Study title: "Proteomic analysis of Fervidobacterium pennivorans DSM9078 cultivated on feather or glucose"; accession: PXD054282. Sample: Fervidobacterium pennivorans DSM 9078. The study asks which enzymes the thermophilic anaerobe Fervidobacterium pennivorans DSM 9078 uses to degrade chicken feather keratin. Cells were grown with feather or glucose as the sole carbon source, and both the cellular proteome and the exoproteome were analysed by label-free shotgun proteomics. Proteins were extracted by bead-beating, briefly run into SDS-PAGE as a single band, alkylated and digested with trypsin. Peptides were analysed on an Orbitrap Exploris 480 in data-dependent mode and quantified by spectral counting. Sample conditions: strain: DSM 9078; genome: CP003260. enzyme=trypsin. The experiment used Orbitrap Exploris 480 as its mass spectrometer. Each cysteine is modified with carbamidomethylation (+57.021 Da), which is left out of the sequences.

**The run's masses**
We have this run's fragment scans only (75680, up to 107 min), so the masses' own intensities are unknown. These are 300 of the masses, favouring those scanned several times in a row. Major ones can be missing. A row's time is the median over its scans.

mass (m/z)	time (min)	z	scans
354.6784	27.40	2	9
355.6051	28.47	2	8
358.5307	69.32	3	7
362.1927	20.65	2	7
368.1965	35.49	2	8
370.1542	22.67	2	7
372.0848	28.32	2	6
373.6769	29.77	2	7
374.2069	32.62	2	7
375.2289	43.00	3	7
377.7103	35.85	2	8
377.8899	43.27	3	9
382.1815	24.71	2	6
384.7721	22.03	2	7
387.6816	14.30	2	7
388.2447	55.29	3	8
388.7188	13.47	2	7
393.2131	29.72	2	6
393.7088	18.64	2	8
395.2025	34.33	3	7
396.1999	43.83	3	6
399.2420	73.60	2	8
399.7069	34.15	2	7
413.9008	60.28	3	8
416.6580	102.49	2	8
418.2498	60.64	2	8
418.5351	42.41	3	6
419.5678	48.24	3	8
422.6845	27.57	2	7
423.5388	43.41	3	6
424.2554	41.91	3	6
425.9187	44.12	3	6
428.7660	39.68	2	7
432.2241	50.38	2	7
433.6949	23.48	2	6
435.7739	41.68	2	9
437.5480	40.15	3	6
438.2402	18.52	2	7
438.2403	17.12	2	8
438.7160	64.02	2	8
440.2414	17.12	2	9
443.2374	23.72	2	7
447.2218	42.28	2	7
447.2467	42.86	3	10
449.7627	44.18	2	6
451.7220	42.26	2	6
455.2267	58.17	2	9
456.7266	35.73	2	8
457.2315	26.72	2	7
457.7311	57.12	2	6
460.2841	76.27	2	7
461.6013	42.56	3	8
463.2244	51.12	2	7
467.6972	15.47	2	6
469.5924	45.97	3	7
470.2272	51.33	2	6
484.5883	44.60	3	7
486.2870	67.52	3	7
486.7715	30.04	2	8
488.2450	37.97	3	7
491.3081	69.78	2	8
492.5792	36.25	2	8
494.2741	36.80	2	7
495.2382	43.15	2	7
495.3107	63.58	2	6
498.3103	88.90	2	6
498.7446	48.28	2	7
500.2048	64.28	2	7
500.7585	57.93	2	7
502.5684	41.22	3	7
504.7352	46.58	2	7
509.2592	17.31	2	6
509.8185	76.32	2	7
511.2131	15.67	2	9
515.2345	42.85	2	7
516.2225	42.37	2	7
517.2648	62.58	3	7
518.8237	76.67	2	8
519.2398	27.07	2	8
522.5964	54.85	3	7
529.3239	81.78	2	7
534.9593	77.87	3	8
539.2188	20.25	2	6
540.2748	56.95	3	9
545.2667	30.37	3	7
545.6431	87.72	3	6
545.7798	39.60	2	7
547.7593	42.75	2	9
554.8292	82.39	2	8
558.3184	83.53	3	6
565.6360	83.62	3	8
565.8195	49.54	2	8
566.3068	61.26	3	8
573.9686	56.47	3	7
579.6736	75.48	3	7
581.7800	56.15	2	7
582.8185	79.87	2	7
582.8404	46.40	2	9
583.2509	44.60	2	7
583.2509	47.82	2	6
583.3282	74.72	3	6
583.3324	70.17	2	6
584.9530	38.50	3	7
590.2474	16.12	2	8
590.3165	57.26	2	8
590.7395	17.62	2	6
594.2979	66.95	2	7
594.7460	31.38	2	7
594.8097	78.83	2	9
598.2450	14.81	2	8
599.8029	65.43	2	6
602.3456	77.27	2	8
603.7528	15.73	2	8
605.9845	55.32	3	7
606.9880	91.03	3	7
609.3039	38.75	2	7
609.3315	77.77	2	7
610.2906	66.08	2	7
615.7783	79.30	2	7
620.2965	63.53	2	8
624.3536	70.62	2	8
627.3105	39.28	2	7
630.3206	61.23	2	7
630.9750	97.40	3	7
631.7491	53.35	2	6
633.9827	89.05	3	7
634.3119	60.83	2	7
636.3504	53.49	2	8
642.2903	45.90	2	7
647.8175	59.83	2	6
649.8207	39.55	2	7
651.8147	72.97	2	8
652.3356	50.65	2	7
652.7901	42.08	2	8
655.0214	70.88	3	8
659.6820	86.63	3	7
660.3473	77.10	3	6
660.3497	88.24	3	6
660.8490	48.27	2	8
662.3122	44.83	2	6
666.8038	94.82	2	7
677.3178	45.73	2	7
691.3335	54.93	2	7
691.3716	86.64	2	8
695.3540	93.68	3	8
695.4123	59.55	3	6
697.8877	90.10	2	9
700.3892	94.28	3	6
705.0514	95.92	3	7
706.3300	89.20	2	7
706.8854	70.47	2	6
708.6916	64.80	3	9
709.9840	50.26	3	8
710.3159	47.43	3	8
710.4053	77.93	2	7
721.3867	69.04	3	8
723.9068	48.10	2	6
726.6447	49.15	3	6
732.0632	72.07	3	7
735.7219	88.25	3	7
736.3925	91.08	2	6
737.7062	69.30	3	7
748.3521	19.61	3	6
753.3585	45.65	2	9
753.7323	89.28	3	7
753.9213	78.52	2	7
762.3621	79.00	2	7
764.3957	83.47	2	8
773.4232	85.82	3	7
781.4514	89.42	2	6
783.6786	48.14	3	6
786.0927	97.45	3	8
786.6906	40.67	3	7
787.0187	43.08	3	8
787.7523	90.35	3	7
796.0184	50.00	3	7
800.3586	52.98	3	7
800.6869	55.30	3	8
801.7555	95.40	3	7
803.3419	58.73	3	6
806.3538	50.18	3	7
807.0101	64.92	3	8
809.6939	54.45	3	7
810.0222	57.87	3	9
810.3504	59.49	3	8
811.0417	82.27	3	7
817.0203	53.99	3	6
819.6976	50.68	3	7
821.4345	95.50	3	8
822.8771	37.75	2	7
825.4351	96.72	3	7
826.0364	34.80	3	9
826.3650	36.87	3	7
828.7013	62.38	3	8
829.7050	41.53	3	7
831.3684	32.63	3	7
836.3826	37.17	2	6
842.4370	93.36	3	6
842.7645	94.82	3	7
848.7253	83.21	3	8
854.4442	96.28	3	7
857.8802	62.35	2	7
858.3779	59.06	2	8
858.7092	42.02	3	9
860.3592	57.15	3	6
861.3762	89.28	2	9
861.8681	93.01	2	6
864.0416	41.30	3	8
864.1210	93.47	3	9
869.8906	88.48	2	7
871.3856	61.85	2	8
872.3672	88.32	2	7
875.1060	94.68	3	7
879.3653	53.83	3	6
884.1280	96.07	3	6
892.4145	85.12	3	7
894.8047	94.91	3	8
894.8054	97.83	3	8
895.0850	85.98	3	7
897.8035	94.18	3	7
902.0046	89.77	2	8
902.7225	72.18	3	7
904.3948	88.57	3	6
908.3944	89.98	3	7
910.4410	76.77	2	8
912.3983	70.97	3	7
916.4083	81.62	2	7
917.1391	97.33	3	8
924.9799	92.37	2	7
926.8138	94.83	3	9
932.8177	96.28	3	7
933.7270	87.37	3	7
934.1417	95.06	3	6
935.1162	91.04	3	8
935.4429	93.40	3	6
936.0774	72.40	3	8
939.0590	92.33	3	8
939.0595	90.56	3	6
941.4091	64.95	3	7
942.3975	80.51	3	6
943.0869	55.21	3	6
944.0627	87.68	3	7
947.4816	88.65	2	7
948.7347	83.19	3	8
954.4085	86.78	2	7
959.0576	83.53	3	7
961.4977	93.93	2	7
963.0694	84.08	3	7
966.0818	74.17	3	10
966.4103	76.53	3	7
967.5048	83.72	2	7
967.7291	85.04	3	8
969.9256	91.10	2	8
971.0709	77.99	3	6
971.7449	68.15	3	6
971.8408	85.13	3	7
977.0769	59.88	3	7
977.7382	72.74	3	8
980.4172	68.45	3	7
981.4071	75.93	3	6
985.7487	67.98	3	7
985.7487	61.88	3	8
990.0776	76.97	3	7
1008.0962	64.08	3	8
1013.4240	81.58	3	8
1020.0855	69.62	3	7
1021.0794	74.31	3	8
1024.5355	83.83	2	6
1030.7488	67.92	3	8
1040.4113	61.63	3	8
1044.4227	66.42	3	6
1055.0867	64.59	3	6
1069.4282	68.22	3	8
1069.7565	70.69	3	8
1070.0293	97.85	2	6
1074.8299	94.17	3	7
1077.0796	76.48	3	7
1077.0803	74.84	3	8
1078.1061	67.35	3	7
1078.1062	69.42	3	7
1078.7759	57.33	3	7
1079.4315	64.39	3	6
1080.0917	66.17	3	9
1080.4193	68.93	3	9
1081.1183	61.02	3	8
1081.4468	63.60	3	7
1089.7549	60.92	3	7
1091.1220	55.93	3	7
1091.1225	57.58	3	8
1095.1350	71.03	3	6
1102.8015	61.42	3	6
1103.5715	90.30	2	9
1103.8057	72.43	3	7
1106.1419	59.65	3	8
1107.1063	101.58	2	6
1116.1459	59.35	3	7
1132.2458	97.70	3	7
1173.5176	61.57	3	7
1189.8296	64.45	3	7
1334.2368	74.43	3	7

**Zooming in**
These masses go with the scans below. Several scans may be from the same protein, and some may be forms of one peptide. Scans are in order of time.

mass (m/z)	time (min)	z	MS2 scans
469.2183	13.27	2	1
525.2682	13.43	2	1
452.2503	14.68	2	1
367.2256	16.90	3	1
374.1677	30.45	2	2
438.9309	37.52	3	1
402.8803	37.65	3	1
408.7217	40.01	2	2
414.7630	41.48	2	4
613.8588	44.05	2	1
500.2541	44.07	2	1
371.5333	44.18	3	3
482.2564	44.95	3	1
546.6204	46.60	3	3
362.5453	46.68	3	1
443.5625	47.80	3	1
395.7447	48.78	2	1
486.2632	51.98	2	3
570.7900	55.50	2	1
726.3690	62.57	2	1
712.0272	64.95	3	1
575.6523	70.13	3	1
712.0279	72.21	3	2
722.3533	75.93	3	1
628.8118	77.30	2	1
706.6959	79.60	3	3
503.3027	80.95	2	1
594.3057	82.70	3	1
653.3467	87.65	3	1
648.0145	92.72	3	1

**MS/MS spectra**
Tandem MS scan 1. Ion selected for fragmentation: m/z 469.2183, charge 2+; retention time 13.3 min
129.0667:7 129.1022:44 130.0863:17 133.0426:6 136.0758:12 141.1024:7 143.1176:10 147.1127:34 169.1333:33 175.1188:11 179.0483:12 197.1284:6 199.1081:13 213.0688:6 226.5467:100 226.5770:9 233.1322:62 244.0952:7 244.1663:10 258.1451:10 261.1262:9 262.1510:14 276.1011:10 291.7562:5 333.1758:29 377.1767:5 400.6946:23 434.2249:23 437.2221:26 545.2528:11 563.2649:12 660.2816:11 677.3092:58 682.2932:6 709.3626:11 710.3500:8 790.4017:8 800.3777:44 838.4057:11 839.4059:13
Candidates, best first:
- M(ox)LNETGEK, 99%
From: Small ribosomal subunit protein uS19 (rpsS, H9UD93)
Assigned peaks: {"y_1-H2O": 129.1022, "y_1-NH3": 130.0863, "y_1": 147.1127, "b_2-CH4SO": 197.1284, "a_2": 233.1322, "y_2-H2O": 258.1451, "b_2": 261.1262, "y_3": 333.1758, "y_4": 434.2249, "prec-CH4SO++": 437.2221, "y_5-H2O": 545.2528, "y_5": 563.2649, "y_6-NH3": 660.2816, "y_6": 677.3092, "y_7": 790.4017}

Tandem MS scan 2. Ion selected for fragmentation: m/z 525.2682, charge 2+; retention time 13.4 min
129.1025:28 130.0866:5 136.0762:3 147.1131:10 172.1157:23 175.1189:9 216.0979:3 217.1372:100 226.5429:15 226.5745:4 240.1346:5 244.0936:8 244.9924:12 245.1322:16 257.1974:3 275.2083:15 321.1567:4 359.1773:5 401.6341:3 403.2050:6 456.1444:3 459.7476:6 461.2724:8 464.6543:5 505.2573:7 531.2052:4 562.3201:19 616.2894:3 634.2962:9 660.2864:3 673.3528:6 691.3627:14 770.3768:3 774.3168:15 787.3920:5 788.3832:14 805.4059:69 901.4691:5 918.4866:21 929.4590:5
Candidates, best first:
- MLNETGEKK, 99%
From: Small ribosomal subunit protein uS19 (rpsS, H9UD93)
Assigned peaks: {"y_1-H2O": 129.1025, "y_1-NH3": 130.0866, "y_1": 147.1131, "NE-CO internal": 216.0979, "a_2": 217.1372, "NE internal": 244.0936, "b_2": 245.1322, "y_2-H2O": 257.1974, "y_2": 275.2083, "b_3": 359.1773, "y_7++": 403.2050, "y_8++": 459.7476, "y_4": 461.2724, "y_5": 562.3201, "y_6-H2O": 673.3528, "y_6": 691.3627, "y_7-H2O": 787.3920, "y_7-NH3": 788.3832, "y_7": 805.4059, "y_8-NH3": 901.4691, "y_8": 918.4866}

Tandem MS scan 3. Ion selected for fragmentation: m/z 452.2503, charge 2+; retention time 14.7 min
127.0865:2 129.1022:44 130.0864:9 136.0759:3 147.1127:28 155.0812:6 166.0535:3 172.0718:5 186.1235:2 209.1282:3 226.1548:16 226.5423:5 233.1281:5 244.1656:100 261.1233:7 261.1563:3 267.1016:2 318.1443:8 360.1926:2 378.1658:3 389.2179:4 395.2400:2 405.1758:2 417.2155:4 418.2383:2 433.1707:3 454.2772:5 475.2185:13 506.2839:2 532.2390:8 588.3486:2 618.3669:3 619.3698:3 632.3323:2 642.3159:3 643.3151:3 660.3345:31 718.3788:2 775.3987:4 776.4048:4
Candidates, best first:
- KGPYVDPK, 99%
From: Small ribosomal subunit protein uS19 (rpsS, H9UD93)
Assigned peaks: {"GP-CO internal": 127.0865, "y_1-H2O": 129.1022, "y_1-NH3": 130.0864, "Y immonium": 136.0759, "y_1": 147.1127, "GP internal": 155.0812, "b_2": 186.1235, "y_2-H2O": 226.1548, "PY-CO internal": 233.1281, "y_2": 244.1656, "PY internal": 261.1233, "GPY internal": 318.1443, "PYV internal": 360.1926, "YVD internal": 378.1658, "GPYV internal": 417.2155, "PYVD internal": 475.2185, "b_6-NH3": 643.3151, "b_6": 660.3345, "y_6": 718.3788, "y_7": 775.3987}

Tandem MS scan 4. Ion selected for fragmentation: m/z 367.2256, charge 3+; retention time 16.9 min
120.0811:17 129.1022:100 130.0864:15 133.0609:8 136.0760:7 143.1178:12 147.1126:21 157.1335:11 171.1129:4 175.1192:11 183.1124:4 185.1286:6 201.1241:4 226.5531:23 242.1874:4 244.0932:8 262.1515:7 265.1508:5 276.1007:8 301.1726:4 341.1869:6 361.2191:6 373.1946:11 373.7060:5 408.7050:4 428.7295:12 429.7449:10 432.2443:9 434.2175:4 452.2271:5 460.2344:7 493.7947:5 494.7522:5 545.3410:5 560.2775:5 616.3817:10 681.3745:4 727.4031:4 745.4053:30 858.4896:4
Candidates, best first:
- LKIGKEHFK, 99%
From: Aspartate--tRNA ligase (aspS, H9UEJ4)
Assigned peaks: {"F immonium": 120.0811, "y_1-H2O": 129.1022, "y_1-NH3": 130.0864, "y_1": 147.1126, "b_2": 242.1874, "prec-H2O+++": 361.2191, "y_7++": 429.7449, "GKEH internal": 452.2271, "y_8++": 493.7947, "y_4": 560.2775, "y_6-H2O": 727.4031, "y_6": 745.4053, "y_7": 858.4896}

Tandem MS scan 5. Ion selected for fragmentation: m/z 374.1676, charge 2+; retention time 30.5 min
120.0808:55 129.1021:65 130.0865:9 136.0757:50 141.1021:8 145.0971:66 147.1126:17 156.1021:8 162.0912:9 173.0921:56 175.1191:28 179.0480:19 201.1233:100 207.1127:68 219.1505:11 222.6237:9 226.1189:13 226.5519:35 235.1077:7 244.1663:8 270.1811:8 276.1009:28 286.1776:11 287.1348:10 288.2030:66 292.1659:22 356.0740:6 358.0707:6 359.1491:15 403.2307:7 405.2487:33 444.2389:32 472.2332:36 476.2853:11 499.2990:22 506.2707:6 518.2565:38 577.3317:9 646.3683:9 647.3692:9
Candidates, best first: no peptide assigned

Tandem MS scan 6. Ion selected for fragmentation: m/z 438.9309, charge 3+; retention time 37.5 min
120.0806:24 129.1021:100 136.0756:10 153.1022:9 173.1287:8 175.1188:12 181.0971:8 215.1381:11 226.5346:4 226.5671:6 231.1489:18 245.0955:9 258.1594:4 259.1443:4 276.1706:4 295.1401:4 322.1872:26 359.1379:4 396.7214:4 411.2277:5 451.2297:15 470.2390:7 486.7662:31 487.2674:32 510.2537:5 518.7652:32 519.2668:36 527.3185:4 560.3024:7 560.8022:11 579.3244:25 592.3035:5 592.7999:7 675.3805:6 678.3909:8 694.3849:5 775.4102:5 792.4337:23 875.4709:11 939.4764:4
Candidates, best first:
- KKGFDVLPVSPK, 90%
From: CoA-binding protein (Ferpe_0933, H9UC01)
Assigned peaks: {"F immonium": 120.0806, "b_2++": 129.1021, "b_4++": 231.1489, "y_5": 527.3185, "b_6": 675.3805}
Likely interfering peptide: KFPM(ox)NVKEFR, charge 3, m/z 437.90; its peaks: y_1 175.1188, b_2 276.1706, y_2 322.1872, y_3 451.2297, y_4 579.3244, y_5 678.3909, y_6 792.4337, y_7 939.4764

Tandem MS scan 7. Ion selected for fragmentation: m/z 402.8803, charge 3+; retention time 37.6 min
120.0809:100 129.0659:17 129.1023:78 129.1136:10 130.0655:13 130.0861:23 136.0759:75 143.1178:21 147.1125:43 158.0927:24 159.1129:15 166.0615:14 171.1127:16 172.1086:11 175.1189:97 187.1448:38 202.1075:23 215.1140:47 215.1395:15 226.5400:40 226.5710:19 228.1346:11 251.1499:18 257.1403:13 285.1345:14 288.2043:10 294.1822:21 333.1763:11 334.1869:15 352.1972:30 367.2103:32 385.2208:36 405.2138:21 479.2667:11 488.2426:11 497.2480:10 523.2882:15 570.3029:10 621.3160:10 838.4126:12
Candidates, best first:
- TIHFANTQFK, 99%
From: Aspartate--tRNA ligase (aspS, H9UEJ4)
Assigned peaks: {"F immonium": 120.0809, "y_1-H2O": 129.1023, "y_1-NH3": 130.0861, "y_1": 147.1125, "a_2": 187.1448, "b_2": 215.1395, "y_2": 294.1822, "b_3-H2O": 334.1869, "b_3": 352.1972, "y_3-NH3": 405.2138, "y_8-NH3++": 488.2426, "y_4": 523.2882, "b_5": 570.3029, "y_7-NH3": 838.4126}

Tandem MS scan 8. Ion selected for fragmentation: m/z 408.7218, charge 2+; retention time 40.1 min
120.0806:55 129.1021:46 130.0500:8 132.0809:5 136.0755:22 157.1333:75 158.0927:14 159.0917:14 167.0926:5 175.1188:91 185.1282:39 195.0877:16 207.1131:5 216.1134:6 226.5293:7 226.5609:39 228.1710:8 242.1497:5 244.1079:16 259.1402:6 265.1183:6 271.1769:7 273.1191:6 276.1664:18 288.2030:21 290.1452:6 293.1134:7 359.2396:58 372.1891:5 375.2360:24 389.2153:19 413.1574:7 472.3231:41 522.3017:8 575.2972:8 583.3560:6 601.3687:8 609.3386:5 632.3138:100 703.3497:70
Candidates, best first:
- LAGWVDR, 99%
From: Aspartate--tRNA ligase (aspS, H9UEJ4)
Assigned peaks: {"a_2": 157.1333, "y_1-NH3": 158.0927, "W immonium": 159.0917, "y_1": 175.1188, "b_2": 185.1282, "GW-CO internal": 216.1134, "b_3": 242.1497, "GW internal": 244.1079, "y_2-NH3": 273.1191, "y_2": 290.1452, "y_3-NH3": 372.1891, "y_3": 389.2153, "y_4": 575.2972, "y_5": 632.3138, "y_6": 703.3497}

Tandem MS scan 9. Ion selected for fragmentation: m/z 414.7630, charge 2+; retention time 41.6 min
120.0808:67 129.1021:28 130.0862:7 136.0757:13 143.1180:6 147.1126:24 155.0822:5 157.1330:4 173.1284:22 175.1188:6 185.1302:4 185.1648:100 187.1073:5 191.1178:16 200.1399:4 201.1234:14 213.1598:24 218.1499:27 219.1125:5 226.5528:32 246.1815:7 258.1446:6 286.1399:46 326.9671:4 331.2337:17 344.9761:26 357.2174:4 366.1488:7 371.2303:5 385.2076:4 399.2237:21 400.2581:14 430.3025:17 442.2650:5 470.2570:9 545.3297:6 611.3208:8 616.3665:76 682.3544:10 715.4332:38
Candidates, best first:
- IVADVLAK, 99%
From: Aspartate--tRNA ligase (aspS, H9UEJ4)
Assigned peaks: {"y_1-H2O": 129.1021, "y_1-NH3": 130.0862, "y_1": 147.1126, "LA-CO internal": 157.1330, "LA internal": 185.1302, "a_2": 185.1648, "y_2-H2O": 200.1399, "y_2-NH3": 201.1234, "b_2": 213.1598, "y_2": 218.1499, "VAD internal": 286.1399, "y_3": 331.2337, "a_4": 371.2303, "VADV internal": 385.2076, "b_4": 399.2237, "y_4": 430.3025, "y_5": 545.3297, "y_6": 616.3665, "y_7": 715.4332}

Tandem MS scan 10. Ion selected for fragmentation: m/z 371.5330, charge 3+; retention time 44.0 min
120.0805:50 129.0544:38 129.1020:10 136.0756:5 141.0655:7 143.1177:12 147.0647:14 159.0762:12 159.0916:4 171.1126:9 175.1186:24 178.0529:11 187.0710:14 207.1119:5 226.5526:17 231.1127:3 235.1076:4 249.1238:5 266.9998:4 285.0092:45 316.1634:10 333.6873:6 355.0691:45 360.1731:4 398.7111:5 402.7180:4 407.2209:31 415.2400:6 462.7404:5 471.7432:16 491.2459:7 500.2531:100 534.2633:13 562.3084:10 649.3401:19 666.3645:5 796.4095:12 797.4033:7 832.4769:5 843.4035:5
Candidates, best first:
- LGEFSFTRR, 99%
From: Small ribosomal subunit protein uS19 (rpsS, H9UD93)
Assigned peaks: {"F immonium": 120.0805, "a_2": 143.1177, "GE-CO internal": 159.0762, "b_2": 171.1126, "y_1": 175.1186, "GE internal": 187.0710, "FS-CO internal": 207.1119, "FT-H2O internal": 231.1127, "FS internal": 235.1076, "FT internal": 249.1238, "y_5++": 333.6873, "y_6-NH3++": 398.7111, "y_6++": 407.2209, "y_3-NH3": 415.2400, "y_7-H2O++": 462.7404, "y_7++": 471.7432, "y_8-H2O++": 491.2459, "y_8++": 500.2531, "y_4-NH3": 562.3084, "y_5-NH3": 649.3401, "y_5": 666.3645, "y_6-NH3": 796.4095}

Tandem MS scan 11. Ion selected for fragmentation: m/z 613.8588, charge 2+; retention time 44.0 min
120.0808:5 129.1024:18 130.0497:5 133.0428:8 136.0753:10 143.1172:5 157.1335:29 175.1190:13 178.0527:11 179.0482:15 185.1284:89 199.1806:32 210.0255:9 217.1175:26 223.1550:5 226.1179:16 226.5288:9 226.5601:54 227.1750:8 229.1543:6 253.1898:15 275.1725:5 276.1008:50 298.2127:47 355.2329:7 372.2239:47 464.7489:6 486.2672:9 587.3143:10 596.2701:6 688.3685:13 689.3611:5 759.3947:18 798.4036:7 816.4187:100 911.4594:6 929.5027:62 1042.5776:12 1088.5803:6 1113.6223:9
Candidates, best first:
- IAIIGATTNPQK, 99%
From: CoA-binding protein (Ferpe_0933, H9UC01)
Assigned peaks: {"y_1-H2O": 129.1024, "a_2": 157.1335, "b_2": 185.1284, "II-CO internal": 199.1806, "PQ internal": 226.1179, "II internal": 227.1750, "y_2": 275.1725, "b_3": 298.2127, "AIIG internal": 355.2329, "y_3": 372.2239, "y_4": 486.2672, "y_5": 587.3143, "y_6": 688.3685, "y_7": 759.3947, "y_8-H2O": 798.4036, "y_8": 816.4187, "y_9": 929.5027, "y_10": 1042.5776, "y_11": 1113.6223}

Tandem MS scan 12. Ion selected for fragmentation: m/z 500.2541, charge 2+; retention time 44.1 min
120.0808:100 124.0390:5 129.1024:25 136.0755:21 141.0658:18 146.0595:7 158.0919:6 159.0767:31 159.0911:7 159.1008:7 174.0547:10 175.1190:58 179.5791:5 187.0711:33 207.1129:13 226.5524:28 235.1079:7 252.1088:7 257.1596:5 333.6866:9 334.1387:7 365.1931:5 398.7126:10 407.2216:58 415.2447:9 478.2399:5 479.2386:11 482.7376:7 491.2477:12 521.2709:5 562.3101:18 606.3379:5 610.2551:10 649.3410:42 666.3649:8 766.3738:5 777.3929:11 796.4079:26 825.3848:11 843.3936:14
Candidates, best first:
- GEFSFTRR, 40%
From: Small ribosomal subunit protein uS19 (rpsS, H9UD93), if the peptide is right
Assigned peaks: {"F immonium": 120.0808, "y_1-NH3": 158.0919, "a_2": 159.0767, "y_1": 175.1190, "b_2": 187.0711, "FS-CO internal": 207.1129, "FS internal": 235.1079, "y_5++": 333.6866, "b_3": 334.1387, "y_6-NH3++": 398.7126, "y_6++": 407.2216, "y_3-NH3": 415.2447, "prec-H2O++": 491.2477, "y_4-NH3": 562.3101, "y_5-NH3": 649.3410, "y_5": 666.3649, "y_6-NH3": 796.4079, "b_7": 825.3848}

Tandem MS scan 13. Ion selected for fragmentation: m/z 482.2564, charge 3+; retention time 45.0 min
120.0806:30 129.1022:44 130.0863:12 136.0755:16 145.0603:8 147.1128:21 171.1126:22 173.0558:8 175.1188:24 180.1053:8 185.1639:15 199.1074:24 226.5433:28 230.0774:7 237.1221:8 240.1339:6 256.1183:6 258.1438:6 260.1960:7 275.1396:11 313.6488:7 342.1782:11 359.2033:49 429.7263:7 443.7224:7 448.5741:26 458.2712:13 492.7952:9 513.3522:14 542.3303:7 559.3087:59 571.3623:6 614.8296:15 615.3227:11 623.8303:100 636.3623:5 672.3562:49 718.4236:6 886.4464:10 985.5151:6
Candidates, best first:
- TPEGARDFLVPSR, 99%
From: Aspartate--tRNA ligase (aspS, H9UEJ4)
Assigned peaks: {"F immonium": 120.0806, "a_2": 171.1126, "y_1": 175.1188, "y_3++": 180.1053, "b_2": 199.1074, "y_3-NH3": 342.1782, "y_3": 359.2033, "y_12+++": 448.5741, "y_4": 458.2712, "y_10++": 559.3087, "y_11-H2O++": 614.8296, "y_11-NH3++": 615.3227, "y_11++": 623.8303, "y_12++": 672.3562, "y_6": 718.4236}

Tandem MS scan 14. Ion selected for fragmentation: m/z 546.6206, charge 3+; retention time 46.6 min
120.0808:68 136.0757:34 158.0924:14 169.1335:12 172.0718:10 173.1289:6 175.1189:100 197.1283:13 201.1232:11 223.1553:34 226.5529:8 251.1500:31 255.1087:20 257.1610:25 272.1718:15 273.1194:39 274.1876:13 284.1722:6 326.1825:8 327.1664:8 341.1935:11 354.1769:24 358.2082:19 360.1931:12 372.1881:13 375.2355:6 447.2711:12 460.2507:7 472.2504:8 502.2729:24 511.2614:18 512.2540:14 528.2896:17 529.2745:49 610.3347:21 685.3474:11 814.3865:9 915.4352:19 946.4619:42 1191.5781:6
Candidates, best first:
- HIPVYITENMVGHK, 99%
From: Small ribosomal subunit protein uS19 (rpsS, H9UD93)
Assigned peaks: {"Y immonium": 136.0757, "a_2": 223.1553, "b_2": 251.1500, "y_2": 284.1722, "y_3": 341.1935, "PVY internal": 360.1931, "b_4": 447.2711, "b_5": 610.3347, "y_6": 685.3474, "y_7": 814.3865, "y_8": 915.4352, "y_10": 1191.5781}

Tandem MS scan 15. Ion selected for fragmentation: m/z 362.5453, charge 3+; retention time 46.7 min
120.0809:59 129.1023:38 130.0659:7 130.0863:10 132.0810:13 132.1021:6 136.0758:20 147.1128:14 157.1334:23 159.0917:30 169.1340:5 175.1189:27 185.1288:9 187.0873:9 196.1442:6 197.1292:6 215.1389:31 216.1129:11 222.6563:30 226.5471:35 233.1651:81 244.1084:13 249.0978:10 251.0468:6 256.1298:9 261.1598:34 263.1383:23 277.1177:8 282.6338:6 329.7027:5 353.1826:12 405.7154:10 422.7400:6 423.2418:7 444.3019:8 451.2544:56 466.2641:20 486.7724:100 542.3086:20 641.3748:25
Candidates, best first:
- LAGWVDRIR, 99%
From: Aspartate--tRNA ligase (aspS, H9UEJ4)
Assigned peaks: {"a_2": 157.1334, "W immonium": 159.0917, "y_1": 175.1189, "b_2": 185.1288, "y_3++": 222.6563, "y_5++": 329.7027, "y_6++": 422.7400, "y_3": 444.3019, "y_7++": 451.2544, "y_8++": 486.7724, "y_4-NH3": 542.3086, "y_5-NH3": 641.3748}

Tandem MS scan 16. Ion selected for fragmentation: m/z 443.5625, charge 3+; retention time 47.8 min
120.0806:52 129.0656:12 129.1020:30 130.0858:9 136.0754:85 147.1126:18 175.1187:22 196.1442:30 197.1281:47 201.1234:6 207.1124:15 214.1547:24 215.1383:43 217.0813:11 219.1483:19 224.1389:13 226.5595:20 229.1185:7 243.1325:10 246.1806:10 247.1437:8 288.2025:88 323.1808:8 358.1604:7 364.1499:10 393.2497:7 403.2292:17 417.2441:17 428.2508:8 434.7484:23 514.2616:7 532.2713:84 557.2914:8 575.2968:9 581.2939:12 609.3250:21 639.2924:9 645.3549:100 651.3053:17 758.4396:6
Candidates, best first:
- KIADEYSEFVK, 99%
From: Aspartate--tRNA ligase (aspS, H9UEJ4)
Assigned peaks: {"F immonium": 120.0806, "y_1-H2O": 129.1020, "y_1-NH3": 130.0858, "Y immonium": 136.0754, "y_1": 147.1126, "y_3++": 197.1281, "y_2": 246.1806, "SEF internal": 364.1499, "y_3": 393.2497, "b_4": 428.2508, "b_5": 557.2914, "y_5": 609.3250}

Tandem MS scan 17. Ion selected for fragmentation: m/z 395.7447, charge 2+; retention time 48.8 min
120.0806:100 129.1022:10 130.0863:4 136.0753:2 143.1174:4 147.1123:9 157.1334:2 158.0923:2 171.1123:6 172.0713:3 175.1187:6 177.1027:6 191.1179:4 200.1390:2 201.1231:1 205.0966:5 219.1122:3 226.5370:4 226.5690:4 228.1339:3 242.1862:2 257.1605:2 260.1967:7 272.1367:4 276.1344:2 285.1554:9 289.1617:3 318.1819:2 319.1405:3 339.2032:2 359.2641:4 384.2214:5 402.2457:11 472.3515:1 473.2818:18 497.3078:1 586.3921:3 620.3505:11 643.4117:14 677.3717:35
Candidates, best first:
- FGNIVLK, 99%
From: CoA-binding protein (Ferpe_0933, H9UC01)
Assigned peaks: {"F immonium": 120.0806, "y_1-H2O": 129.1022, "y_1-NH3": 130.0863, "y_1": 147.1123, "GN internal": 172.0713, "a_2": 177.1027, "NI-CO internal": 200.1390, "b_2": 205.0966, "NI internal": 228.1339, "y_2-H2O": 242.1862, "y_2": 260.1967, "GNI internal": 285.1554, "b_3": 319.1405, "y_3": 359.2641, "GNIV internal": 384.2214, "y_4": 472.3515, "y_5": 586.3921, "y_6": 643.4117}
Likely interfering peptide: LGFAINR, charge 2, m/z 395.73; its peaks: b_2 171.1123, y_1 175.1187, y_2 289.1617, b_3 318.1819, y_3 402.2457, y_4 473.2818, y_5 620.3505, y_6 677.3717

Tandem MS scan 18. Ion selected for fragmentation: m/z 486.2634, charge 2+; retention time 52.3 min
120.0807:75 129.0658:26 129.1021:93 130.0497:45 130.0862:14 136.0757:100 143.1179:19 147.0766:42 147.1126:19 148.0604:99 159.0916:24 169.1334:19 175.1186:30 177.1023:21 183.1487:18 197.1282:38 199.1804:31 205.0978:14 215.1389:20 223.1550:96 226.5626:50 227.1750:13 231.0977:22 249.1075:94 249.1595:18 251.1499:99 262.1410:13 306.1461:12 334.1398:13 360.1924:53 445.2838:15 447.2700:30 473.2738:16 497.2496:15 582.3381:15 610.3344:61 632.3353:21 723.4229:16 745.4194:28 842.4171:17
Compared with scan 14, this peptide measures about 666.33 Da lighter. The peaks in common include that scan's b_2, b_4 and b_5. Shifted by that mass: that scan's y_7 to 148.0604 (y_1 here), y_8 to 249.1075 (y_2 here).
Candidates, best first:
- HIPVYITE, 99%
From: Small ribosomal subunit protein uS19 (rpsS, H9UD93)
Assigned peaks: {"y_1-H2O": 130.0497, "Y immonium": 136.0757, "y_1": 148.0604, "PV-CO internal": 169.1334, "PV internal": 197.1282, "IT internal": 215.1389, "a_2": 223.1550, "y_2-H2O": 231.0977, "y_2": 249.1075, "b_2": 251.1499, "PVY internal": 360.1924, "b_4": 447.2700, "IPVY internal": 473.2738, "a_5": 582.3381, "b_5": 610.3344, "b_6": 723.4229}

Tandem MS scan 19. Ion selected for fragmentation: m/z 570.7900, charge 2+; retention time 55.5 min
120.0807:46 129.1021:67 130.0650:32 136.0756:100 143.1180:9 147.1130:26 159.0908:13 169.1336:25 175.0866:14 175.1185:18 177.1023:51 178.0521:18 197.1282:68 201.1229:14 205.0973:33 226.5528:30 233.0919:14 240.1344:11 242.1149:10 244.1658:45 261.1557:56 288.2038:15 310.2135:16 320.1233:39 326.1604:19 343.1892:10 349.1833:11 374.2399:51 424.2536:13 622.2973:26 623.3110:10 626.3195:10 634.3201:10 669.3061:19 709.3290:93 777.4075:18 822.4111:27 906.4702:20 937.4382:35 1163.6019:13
Candidates, best first:
- ASTIVPEMVGH, 60%
From: Small ribosomal subunit protein uS19 (rpsS, H9UD93), if the peptide is right
Assigned peaks: {"b_3-H2O": 242.1149, "y_6": 669.3061}

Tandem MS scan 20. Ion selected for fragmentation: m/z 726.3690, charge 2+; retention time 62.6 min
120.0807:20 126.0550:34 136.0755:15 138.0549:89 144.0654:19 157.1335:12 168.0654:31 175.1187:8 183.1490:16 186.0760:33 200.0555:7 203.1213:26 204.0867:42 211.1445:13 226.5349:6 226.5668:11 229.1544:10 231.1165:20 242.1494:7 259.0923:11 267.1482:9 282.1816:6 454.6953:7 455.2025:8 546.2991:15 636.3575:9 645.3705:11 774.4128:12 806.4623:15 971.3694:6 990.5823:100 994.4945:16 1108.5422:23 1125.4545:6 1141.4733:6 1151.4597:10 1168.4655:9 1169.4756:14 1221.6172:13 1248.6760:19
Candidates, best first:
- MVINGYEVGGGSIR, 99%
From: Aspartate--tRNA ligase (aspS, H9UEJ4)
Assigned peaks: {"Y immonium": 136.0755, "y_1": 175.1187, "a_2": 203.1213, "b_2": 231.1165, "y_6": 546.2991, "y_7": 645.3705, "y_8": 774.4128, "y_10": 994.4945, "y_11": 1108.5422, "y_12": 1221.6172}

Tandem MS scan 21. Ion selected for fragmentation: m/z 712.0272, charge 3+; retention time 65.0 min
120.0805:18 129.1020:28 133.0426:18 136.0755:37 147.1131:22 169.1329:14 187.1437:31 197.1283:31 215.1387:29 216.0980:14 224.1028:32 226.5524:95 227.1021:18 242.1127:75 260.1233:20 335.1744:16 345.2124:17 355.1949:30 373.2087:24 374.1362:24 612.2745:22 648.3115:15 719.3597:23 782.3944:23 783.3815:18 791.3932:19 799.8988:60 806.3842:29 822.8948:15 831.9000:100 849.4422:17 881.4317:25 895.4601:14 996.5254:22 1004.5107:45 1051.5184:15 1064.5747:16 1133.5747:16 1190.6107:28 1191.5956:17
Candidates, best first:
- ASTIVPEM(ox)VGHTIAVYNGMK, 99%
From: Small ribosomal subunit protein uS19 (rpsS, H9UD93)
Assigned peaks: {"y_1-H2O": 129.1020, "Y immonium": 136.0755, "y_1": 147.1131, "VP-CO internal": 169.1329, "TI-CO internal": 187.1437, "VP internal": 197.1283, "TI internal": 215.1387, "PE internal": 227.1021, "b_3-H2O": 242.1127, "b_3": 260.1233, "y_3": 335.1744, "a_4": 345.2124, "b_4-H2O": 355.1949, "b_4": 373.2087, "PEM(ox) internal": 374.1362, "y_5": 612.2745, "y_7": 782.3944, "y_14++": 783.3815, "y_15-CH4SO++": 799.8988, "y_15-H2O++": 822.8948, "y_15++": 831.9000, "y_16-CH4SO++": 849.4422, "y_16++": 881.4317, "y_8": 895.4601, "y_9": 996.5254, "y_10": 1133.5747, "y_11": 1190.6107}

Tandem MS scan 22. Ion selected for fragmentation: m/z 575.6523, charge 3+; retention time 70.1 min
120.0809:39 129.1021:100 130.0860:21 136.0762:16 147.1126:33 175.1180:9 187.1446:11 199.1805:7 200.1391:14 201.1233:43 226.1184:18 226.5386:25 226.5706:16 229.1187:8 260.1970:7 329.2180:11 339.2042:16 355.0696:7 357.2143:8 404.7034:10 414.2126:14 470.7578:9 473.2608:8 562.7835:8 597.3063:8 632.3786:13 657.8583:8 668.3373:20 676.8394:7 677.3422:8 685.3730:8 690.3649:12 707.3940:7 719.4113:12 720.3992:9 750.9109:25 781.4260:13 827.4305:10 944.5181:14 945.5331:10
Candidates, best first:
- KGTFYALPQSPQLFK, 90%
From: Aspartate--tRNA ligase (aspS, H9UEJ4)
Assigned peaks: {"F immonium": 120.0809, "y_1-H2O": 129.1021, "y_1-NH3": 130.0860, "Y immonium": 136.0762, "y_1": 147.1126, "LPQ internal": 339.2042, "b_5": 597.3063, "y_5": 632.3786, "b_6": 668.3373, "y_6": 719.4113, "b_7": 781.4260, "y_8": 944.5181}

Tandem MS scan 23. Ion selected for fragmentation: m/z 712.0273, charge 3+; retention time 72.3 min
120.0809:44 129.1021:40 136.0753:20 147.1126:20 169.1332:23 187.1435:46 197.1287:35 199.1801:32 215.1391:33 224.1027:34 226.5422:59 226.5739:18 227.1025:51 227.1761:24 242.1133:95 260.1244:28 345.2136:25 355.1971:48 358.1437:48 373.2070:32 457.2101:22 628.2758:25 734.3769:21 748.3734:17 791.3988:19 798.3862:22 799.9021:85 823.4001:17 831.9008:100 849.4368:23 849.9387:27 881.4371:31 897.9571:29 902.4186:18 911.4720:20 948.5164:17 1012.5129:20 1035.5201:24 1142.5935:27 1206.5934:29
The same precursor as scan 21, but 7 min later. A modification may sit on another residue here, which would move the fragments between the two sites. Recurring here: scan 21's b_3, b_4, y_1, y_15++ and y_16++.
Candidates, best first:
- ASTIVPEMVGHTIAVYNGM(ox)K, 90%
From: Small ribosomal subunit protein uS19 (rpsS, H9UD93)
Assigned peaks: {"y_1-H2O": 129.1021, "Y immonium": 136.0753, "y_1": 147.1126, "b_3-H2O": 242.1133, "b_3": 260.1244, "a_4": 345.2136, "b_4-H2O": 355.1971, "PEM internal": 358.1437, "b_4": 373.2070, "VPEM internal": 457.2101, "y_5": 628.2758, "y_7": 798.3862, "y_15-CH4SO++": 799.9021, "y_15++": 831.9008, "y_16-CH4SO++": 849.4368, "y_16-CH4SO++ isotope": 849.9387, "y_16++": 881.4371, "y_8": 911.4720, "y_9-CH4SO": 948.5164, "y_9": 1012.5129, "y_11-CH4SO": 1142.5935, "y_11": 1206.5934}

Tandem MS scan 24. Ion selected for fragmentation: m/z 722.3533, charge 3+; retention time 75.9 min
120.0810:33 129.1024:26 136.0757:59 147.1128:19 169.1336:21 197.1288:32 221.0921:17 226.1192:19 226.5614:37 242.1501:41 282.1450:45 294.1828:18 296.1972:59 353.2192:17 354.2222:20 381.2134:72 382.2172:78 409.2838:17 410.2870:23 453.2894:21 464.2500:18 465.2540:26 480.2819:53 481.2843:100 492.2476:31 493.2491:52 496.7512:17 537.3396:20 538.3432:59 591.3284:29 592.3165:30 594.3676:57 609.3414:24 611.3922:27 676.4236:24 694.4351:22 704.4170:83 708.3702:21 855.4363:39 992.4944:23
Candidates, best first:
- YGMELHDLTIHFANTQFK, 90%
From: Aspartate--tRNA ligase (aspS, H9UEJ4)
Assigned peaks: {"F immonium": 120.0810, "y_1-H2O": 129.1024, "Y immonium": 136.0757, "y_1": 147.1128, "b_2": 221.0921, "y_2": 294.1828, "y_8++": 496.7512, "y_6": 708.3702, "y_7": 855.4363, "y_8": 992.4944}

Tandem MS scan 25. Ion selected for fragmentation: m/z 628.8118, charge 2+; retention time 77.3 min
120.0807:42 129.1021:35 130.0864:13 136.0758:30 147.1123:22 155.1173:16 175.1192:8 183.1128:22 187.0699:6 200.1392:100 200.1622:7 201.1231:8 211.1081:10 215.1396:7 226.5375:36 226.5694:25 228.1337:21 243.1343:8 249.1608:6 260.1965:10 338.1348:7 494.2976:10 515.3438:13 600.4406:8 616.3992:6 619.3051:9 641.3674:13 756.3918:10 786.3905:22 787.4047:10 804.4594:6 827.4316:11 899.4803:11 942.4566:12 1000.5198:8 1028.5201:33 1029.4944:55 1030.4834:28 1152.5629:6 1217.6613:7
Candidates, best first:
- NLSDADFSFIK, 99%
From: CoA-binding protein (Ferpe_0933, H9UC01)
Assigned peaks: {"F immonium": 120.0807, "y_1-H2O": 129.1021, "y_1-NH3": 130.0864, "y_1": 147.1123, "LS-H2O internal": 183.1128, "DA internal": 187.0699, "a_2": 200.1392, "LS internal": 201.1231, "b_2-NH3": 211.1081, "b_2": 228.1337, "y_2": 260.1965, "y_4": 494.2976, "y_5": 641.3674, "y_6": 756.3918, "y_7": 827.4316, "y_8": 942.4566, "y_9": 1029.4944}

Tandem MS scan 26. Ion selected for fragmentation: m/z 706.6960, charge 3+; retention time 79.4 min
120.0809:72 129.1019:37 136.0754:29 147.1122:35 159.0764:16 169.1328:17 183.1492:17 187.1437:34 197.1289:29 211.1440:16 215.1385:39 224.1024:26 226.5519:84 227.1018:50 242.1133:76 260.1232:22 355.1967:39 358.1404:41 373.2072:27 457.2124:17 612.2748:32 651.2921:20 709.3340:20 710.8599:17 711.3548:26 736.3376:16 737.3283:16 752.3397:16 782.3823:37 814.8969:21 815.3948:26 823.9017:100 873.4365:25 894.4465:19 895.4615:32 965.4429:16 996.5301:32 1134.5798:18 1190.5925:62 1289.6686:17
Compared with scan 21, this peptide measures about 15.99 Da lighter. Recurring here: scan 21's b_3, b_4, y_1, y_5, y_7, y_8, y_9 and y_11. Moved by the same mass, divided by the ion's charge: scan 21's y_15++ to 823.9017, y_16++ to 873.4365.
Candidates, best first:
- ASTIVPEMVGHTIAVYNGMK, 99%
From: Small ribosomal subunit protein uS19 (rpsS, H9UD93)
Assigned peaks: {"y_1-H2O": 129.1019, "Y immonium": 136.0754, "y_1": 147.1122, "b_2": 159.0764, "VP-CO internal": 169.1328, "TI-CO internal": 187.1437, "VP internal": 197.1289, "TI internal": 215.1385, "PE internal": 227.1018, "b_3-H2O": 242.1133, "b_3": 260.1232, "b_4-H2O": 355.1967, "PEM internal": 358.1404, "b_4": 373.2072, "VPEM internal": 457.2124, "y_5": 612.2748, "PEMVGH internal": 651.2921, "y_13++": 710.8599, "y_6": 711.3548, "y_7": 782.3823, "y_15-H2O++": 814.8969, "y_15-NH3++": 815.3948, "y_15++": 823.9017, "y_16++": 873.4365, "y_8": 895.4615, "y_9": 996.5301, "y_11": 1190.5925, "y_12": 1289.6686}

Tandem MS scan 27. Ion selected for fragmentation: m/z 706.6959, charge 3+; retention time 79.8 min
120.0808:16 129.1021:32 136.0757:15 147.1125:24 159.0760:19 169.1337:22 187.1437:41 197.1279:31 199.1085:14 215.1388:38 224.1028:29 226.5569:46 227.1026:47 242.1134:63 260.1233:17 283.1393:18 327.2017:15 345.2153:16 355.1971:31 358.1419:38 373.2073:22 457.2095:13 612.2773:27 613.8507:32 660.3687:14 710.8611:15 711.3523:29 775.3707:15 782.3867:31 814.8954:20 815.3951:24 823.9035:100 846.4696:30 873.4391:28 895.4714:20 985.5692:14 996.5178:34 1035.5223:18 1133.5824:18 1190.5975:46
The same precursor as scan 26 and at about the same time. Recurring here: that scan's y_6, y_7, y_8, y_9, y_11, y_13++, y_15++ and y_16++.
Candidates, best first:
- ASTIVPEMVGHTIAVYNGMK, 99%
From: Small ribosomal subunit protein uS19 (rpsS, H9UD93)
Assigned peaks: {"y_1-H2O": 129.1021, "Y immonium": 136.0757, "y_1": 147.1125, "b_2": 159.0760, "VP-CO internal": 169.1337, "TI-CO internal": 187.1437, "VP internal": 197.1279, "PE-CO internal": 199.1085, "TI internal": 215.1388, "PE internal": 227.1026, "b_3-H2O": 242.1134, "b_3": 260.1233, "a_4": 345.2153, "b_4-H2O": 355.1971, "PEM internal": 358.1419, "b_4": 373.2073, "VPEM internal": 457.2095, "y_5": 612.2773, "y_13++": 710.8611, "y_6": 711.3523, "y_14++": 775.3707, "y_7": 782.3867, "y_15-H2O++": 814.8954, "y_15-NH3++": 815.3951, "y_15++": 823.9035, "y_16++": 873.4391, "y_8": 895.4714, "y_9": 996.5178, "y_10": 1133.5824, "y_11": 1190.5975}

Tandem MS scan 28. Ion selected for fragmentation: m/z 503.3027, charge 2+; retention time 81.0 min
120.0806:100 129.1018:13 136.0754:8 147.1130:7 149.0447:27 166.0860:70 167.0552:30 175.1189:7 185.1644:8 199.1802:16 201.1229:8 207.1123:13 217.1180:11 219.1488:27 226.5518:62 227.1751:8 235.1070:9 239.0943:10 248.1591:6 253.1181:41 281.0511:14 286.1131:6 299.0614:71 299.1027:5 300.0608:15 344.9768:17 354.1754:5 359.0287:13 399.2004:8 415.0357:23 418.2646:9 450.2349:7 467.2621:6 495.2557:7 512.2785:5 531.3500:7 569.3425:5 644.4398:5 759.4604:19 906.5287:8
Candidates, best first:
- VFDIIGLTK, 99%
From: Aspartate--tRNA ligase (aspS, H9UEJ4)
Assigned peaks: {"F immonium": 120.0806, "y_1-H2O": 129.1018, "y_1": 147.1130, "y_4-NH3++": 201.1229, "a_2": 219.1488, "y_2": 248.1591, "y_4": 418.2646, "y_5": 531.3500, "y_6": 644.4398, "y_7": 759.4604, "y_8": 906.5287}

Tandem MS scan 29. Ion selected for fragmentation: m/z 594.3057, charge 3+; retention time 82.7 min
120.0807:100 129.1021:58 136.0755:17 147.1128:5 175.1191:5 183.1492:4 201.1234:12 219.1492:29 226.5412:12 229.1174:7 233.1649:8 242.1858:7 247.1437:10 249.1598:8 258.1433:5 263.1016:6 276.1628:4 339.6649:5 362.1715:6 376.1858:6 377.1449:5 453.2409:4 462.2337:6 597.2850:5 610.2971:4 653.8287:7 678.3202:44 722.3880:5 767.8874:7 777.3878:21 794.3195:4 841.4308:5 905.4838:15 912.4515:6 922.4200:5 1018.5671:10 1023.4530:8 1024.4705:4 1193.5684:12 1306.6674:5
Compared with scan 28, this peptide measures about 775.30 Da heavier. Shared peaks include that scan's y_1. Moved by the same mass: that scan's y_2 to 1023.4530 (y_8 here), y_4 to 1193.5684 (y_10 here), y_5 to 1306.6674 (y_11 here).
Candidates, best first:
- VFDIIGLTKEEMEEK, 99%
From: Aspartate--tRNA ligase (aspS, H9UEJ4)
Assigned peaks: {"F immonium": 120.0807, "y_1-H2O": 129.1021, "y_1": 147.1128, "DI-CO internal": 201.1234, "a_2": 219.1492, "DI internal": 229.1174, "b_2": 247.1437, "y_2-H2O": 258.1433, "FD internal": 263.1016, "b_3": 362.1715, "FDI internal": 376.1858, "y_10++": 597.2850, "y_11++": 653.8287, "y_13++": 767.8874, "y_6": 794.3195, "y_14++": 841.4308, "y_7": 922.4200, "y_8": 1023.4530, "y_10": 1193.5684, "y_11": 1306.6674}

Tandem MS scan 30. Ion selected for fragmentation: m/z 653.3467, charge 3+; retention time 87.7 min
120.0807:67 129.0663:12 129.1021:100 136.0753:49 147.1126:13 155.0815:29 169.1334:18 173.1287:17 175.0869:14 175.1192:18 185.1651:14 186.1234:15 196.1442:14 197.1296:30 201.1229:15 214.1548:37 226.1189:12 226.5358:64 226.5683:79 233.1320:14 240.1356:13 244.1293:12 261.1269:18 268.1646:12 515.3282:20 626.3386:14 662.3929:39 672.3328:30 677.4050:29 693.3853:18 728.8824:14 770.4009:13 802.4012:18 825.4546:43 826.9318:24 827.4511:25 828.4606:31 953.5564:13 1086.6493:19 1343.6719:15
Candidates, best first:
- QILM(ox)ISGMDKYFQIVR, 99%
From: Aspartate--tRNA ligase (aspS, H9UEJ4)
Assigned peaks: {"F immonium": 120.0807, "Y immonium": 136.0753, "y_1": 175.1192, "a_2": 214.1548, "y_4": 515.3282, "y_5": 662.3929, "y_11++": 672.3328, "y_12++": 728.8824, "y_13-CH4SO++": 770.4009, "y_13++": 802.4012, "y_6": 825.4546, "y_7": 953.5564, "y_11": 1343.6719}

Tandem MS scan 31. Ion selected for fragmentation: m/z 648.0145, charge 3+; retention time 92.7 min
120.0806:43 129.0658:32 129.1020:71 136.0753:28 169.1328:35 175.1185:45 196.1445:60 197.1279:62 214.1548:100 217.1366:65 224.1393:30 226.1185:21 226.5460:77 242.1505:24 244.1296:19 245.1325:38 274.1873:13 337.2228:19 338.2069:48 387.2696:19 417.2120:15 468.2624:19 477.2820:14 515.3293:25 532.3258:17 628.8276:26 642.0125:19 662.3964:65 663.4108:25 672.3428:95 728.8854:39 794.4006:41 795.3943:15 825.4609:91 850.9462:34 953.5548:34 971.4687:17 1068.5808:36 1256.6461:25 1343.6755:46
Relative to scan 30, this peptide measures about 16.00 Da lighter. Recurring here: scan 30's y_1, y_4, y_5, y_6, y_7, y_11, y_11++ and y_12++. Shifted by that mass, divided by the ion's charge: that scan's y_13++ to 794.4006.
Candidates, best first:
- QILMISGMDKYFQIVR, 99%
From: Aspartate--tRNA ligase (aspS, H9UEJ4)
Assigned peaks: {"F immonium": 120.0806, "Y immonium": 136.0753, "y_1": 175.1185, "a_2": 214.1548, "LM-CO internal": 217.1366, "b_2-H2O": 224.1393, "b_2": 242.1505, "DK internal": 244.1296, "LM internal": 245.1325, "y_2": 274.1873, "b_3-H2O": 337.2228, "b_3-NH3": 338.2069, "y_3": 387.2696, "b_4-H2O": 468.2624, "y_7++": 477.2820, "y_4": 515.3293, "y_10++": 628.8276, "prec-H2O+++": 642.0125, "y_5": 662.3964, "y_11++": 672.3428, "y_12++": 728.8854, "y_13++": 794.4006, "y_6": 825.4609, "y_14++": 850.9462, "y_7": 953.5548, "b_9-H2O": 971.4687, "y_8": 1068.5808, "y_10": 1256.6461, "y_11": 1343.6755}

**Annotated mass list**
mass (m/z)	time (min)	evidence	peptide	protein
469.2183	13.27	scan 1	M(ox)LNETGEK	rpsS
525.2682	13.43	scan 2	MLNETGEKK	rpsS
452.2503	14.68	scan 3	KGPYVDPK	rpsS
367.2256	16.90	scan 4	LKIGKEHFK	aspS
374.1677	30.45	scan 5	not assigned	-
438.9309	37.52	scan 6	KKGFDVLPVSPK	CoA-binding protein (H9UC01)
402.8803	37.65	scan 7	TIHFANTQFK	aspS
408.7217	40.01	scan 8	LAGWVDR	aspS
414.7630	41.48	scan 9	IVADVLAK	aspS
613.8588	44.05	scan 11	IAIIGATTNPQK	CoA-binding protein (H9UC01)
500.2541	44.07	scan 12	GEFSFTRR (only a guess)	rpsS, if the peptide is right
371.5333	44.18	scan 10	LGEFSFTRR	rpsS
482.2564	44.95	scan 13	TPEGARDFLVPSR	aspS
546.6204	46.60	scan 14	HIPVYITENMVGHK	rpsS
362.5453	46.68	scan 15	LAGWVDRIR	aspS
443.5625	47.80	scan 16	KIADEYSEFVK	aspS
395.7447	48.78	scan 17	FGNIVLK	CoA-binding protein (H9UC01)
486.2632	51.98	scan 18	HIPVYITE	rpsS
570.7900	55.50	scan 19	ASTIVPEMVGH (uncertain)	rpsS, if the peptide is right
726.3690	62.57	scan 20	MVINGYEVGGGSIR	aspS
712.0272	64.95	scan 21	ASTIVPEM(ox)VGHTIAVYNGMK	rpsS
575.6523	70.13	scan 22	KGTFYALPQSPQLFK	aspS
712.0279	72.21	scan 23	ASTIVPEMVGHTIAVYNGM(ox)K	rpsS
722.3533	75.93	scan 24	YGMELHDLTIHFANTQFK	aspS
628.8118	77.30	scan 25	NLSDADFSFIK	CoA-binding protein (H9UC01)
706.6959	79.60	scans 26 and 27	ASTIVPEMVGHTIAVYNGMK	rpsS
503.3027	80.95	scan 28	VFDIIGLTK	aspS
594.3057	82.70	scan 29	VFDIIGLTKEEMEEK	aspS
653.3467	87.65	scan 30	QILM(ox)ISGMDKYFQIVR	aspS
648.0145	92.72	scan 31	QILMISGMDKYFQIVR	aspS

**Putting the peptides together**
- Scans 1, 2, 3, 10, 14, 18, 21, 23, 26 and 27: 7 peptides of Small ribosomal subunit protein uS19 (rpsS, H9UD93). These scans cover residues 7-14, 21-29 and 37-79 of its 95 residues. Scans 12 and 19 may belong here too.
- Scans 4, 7, 8, 9, 13, 15, 16, 20, 22, 24, 28, 29, 30 and 31: 13 peptides of Aspartate--tRNA ligase (aspS, H9UEJ4). These scans cover residues 21-29, 168-180, 183-213, 287-312, 328-338, 402-410, 465-478 and 488-502 of its 573 residues.
- Scans 6, 11, 17 and 25: 4 peptides of CoA-binding protein (Ferpe_0933, H9UC01). These scans cover residues 11-29, 33-44 and 108-118 of its 126 residues.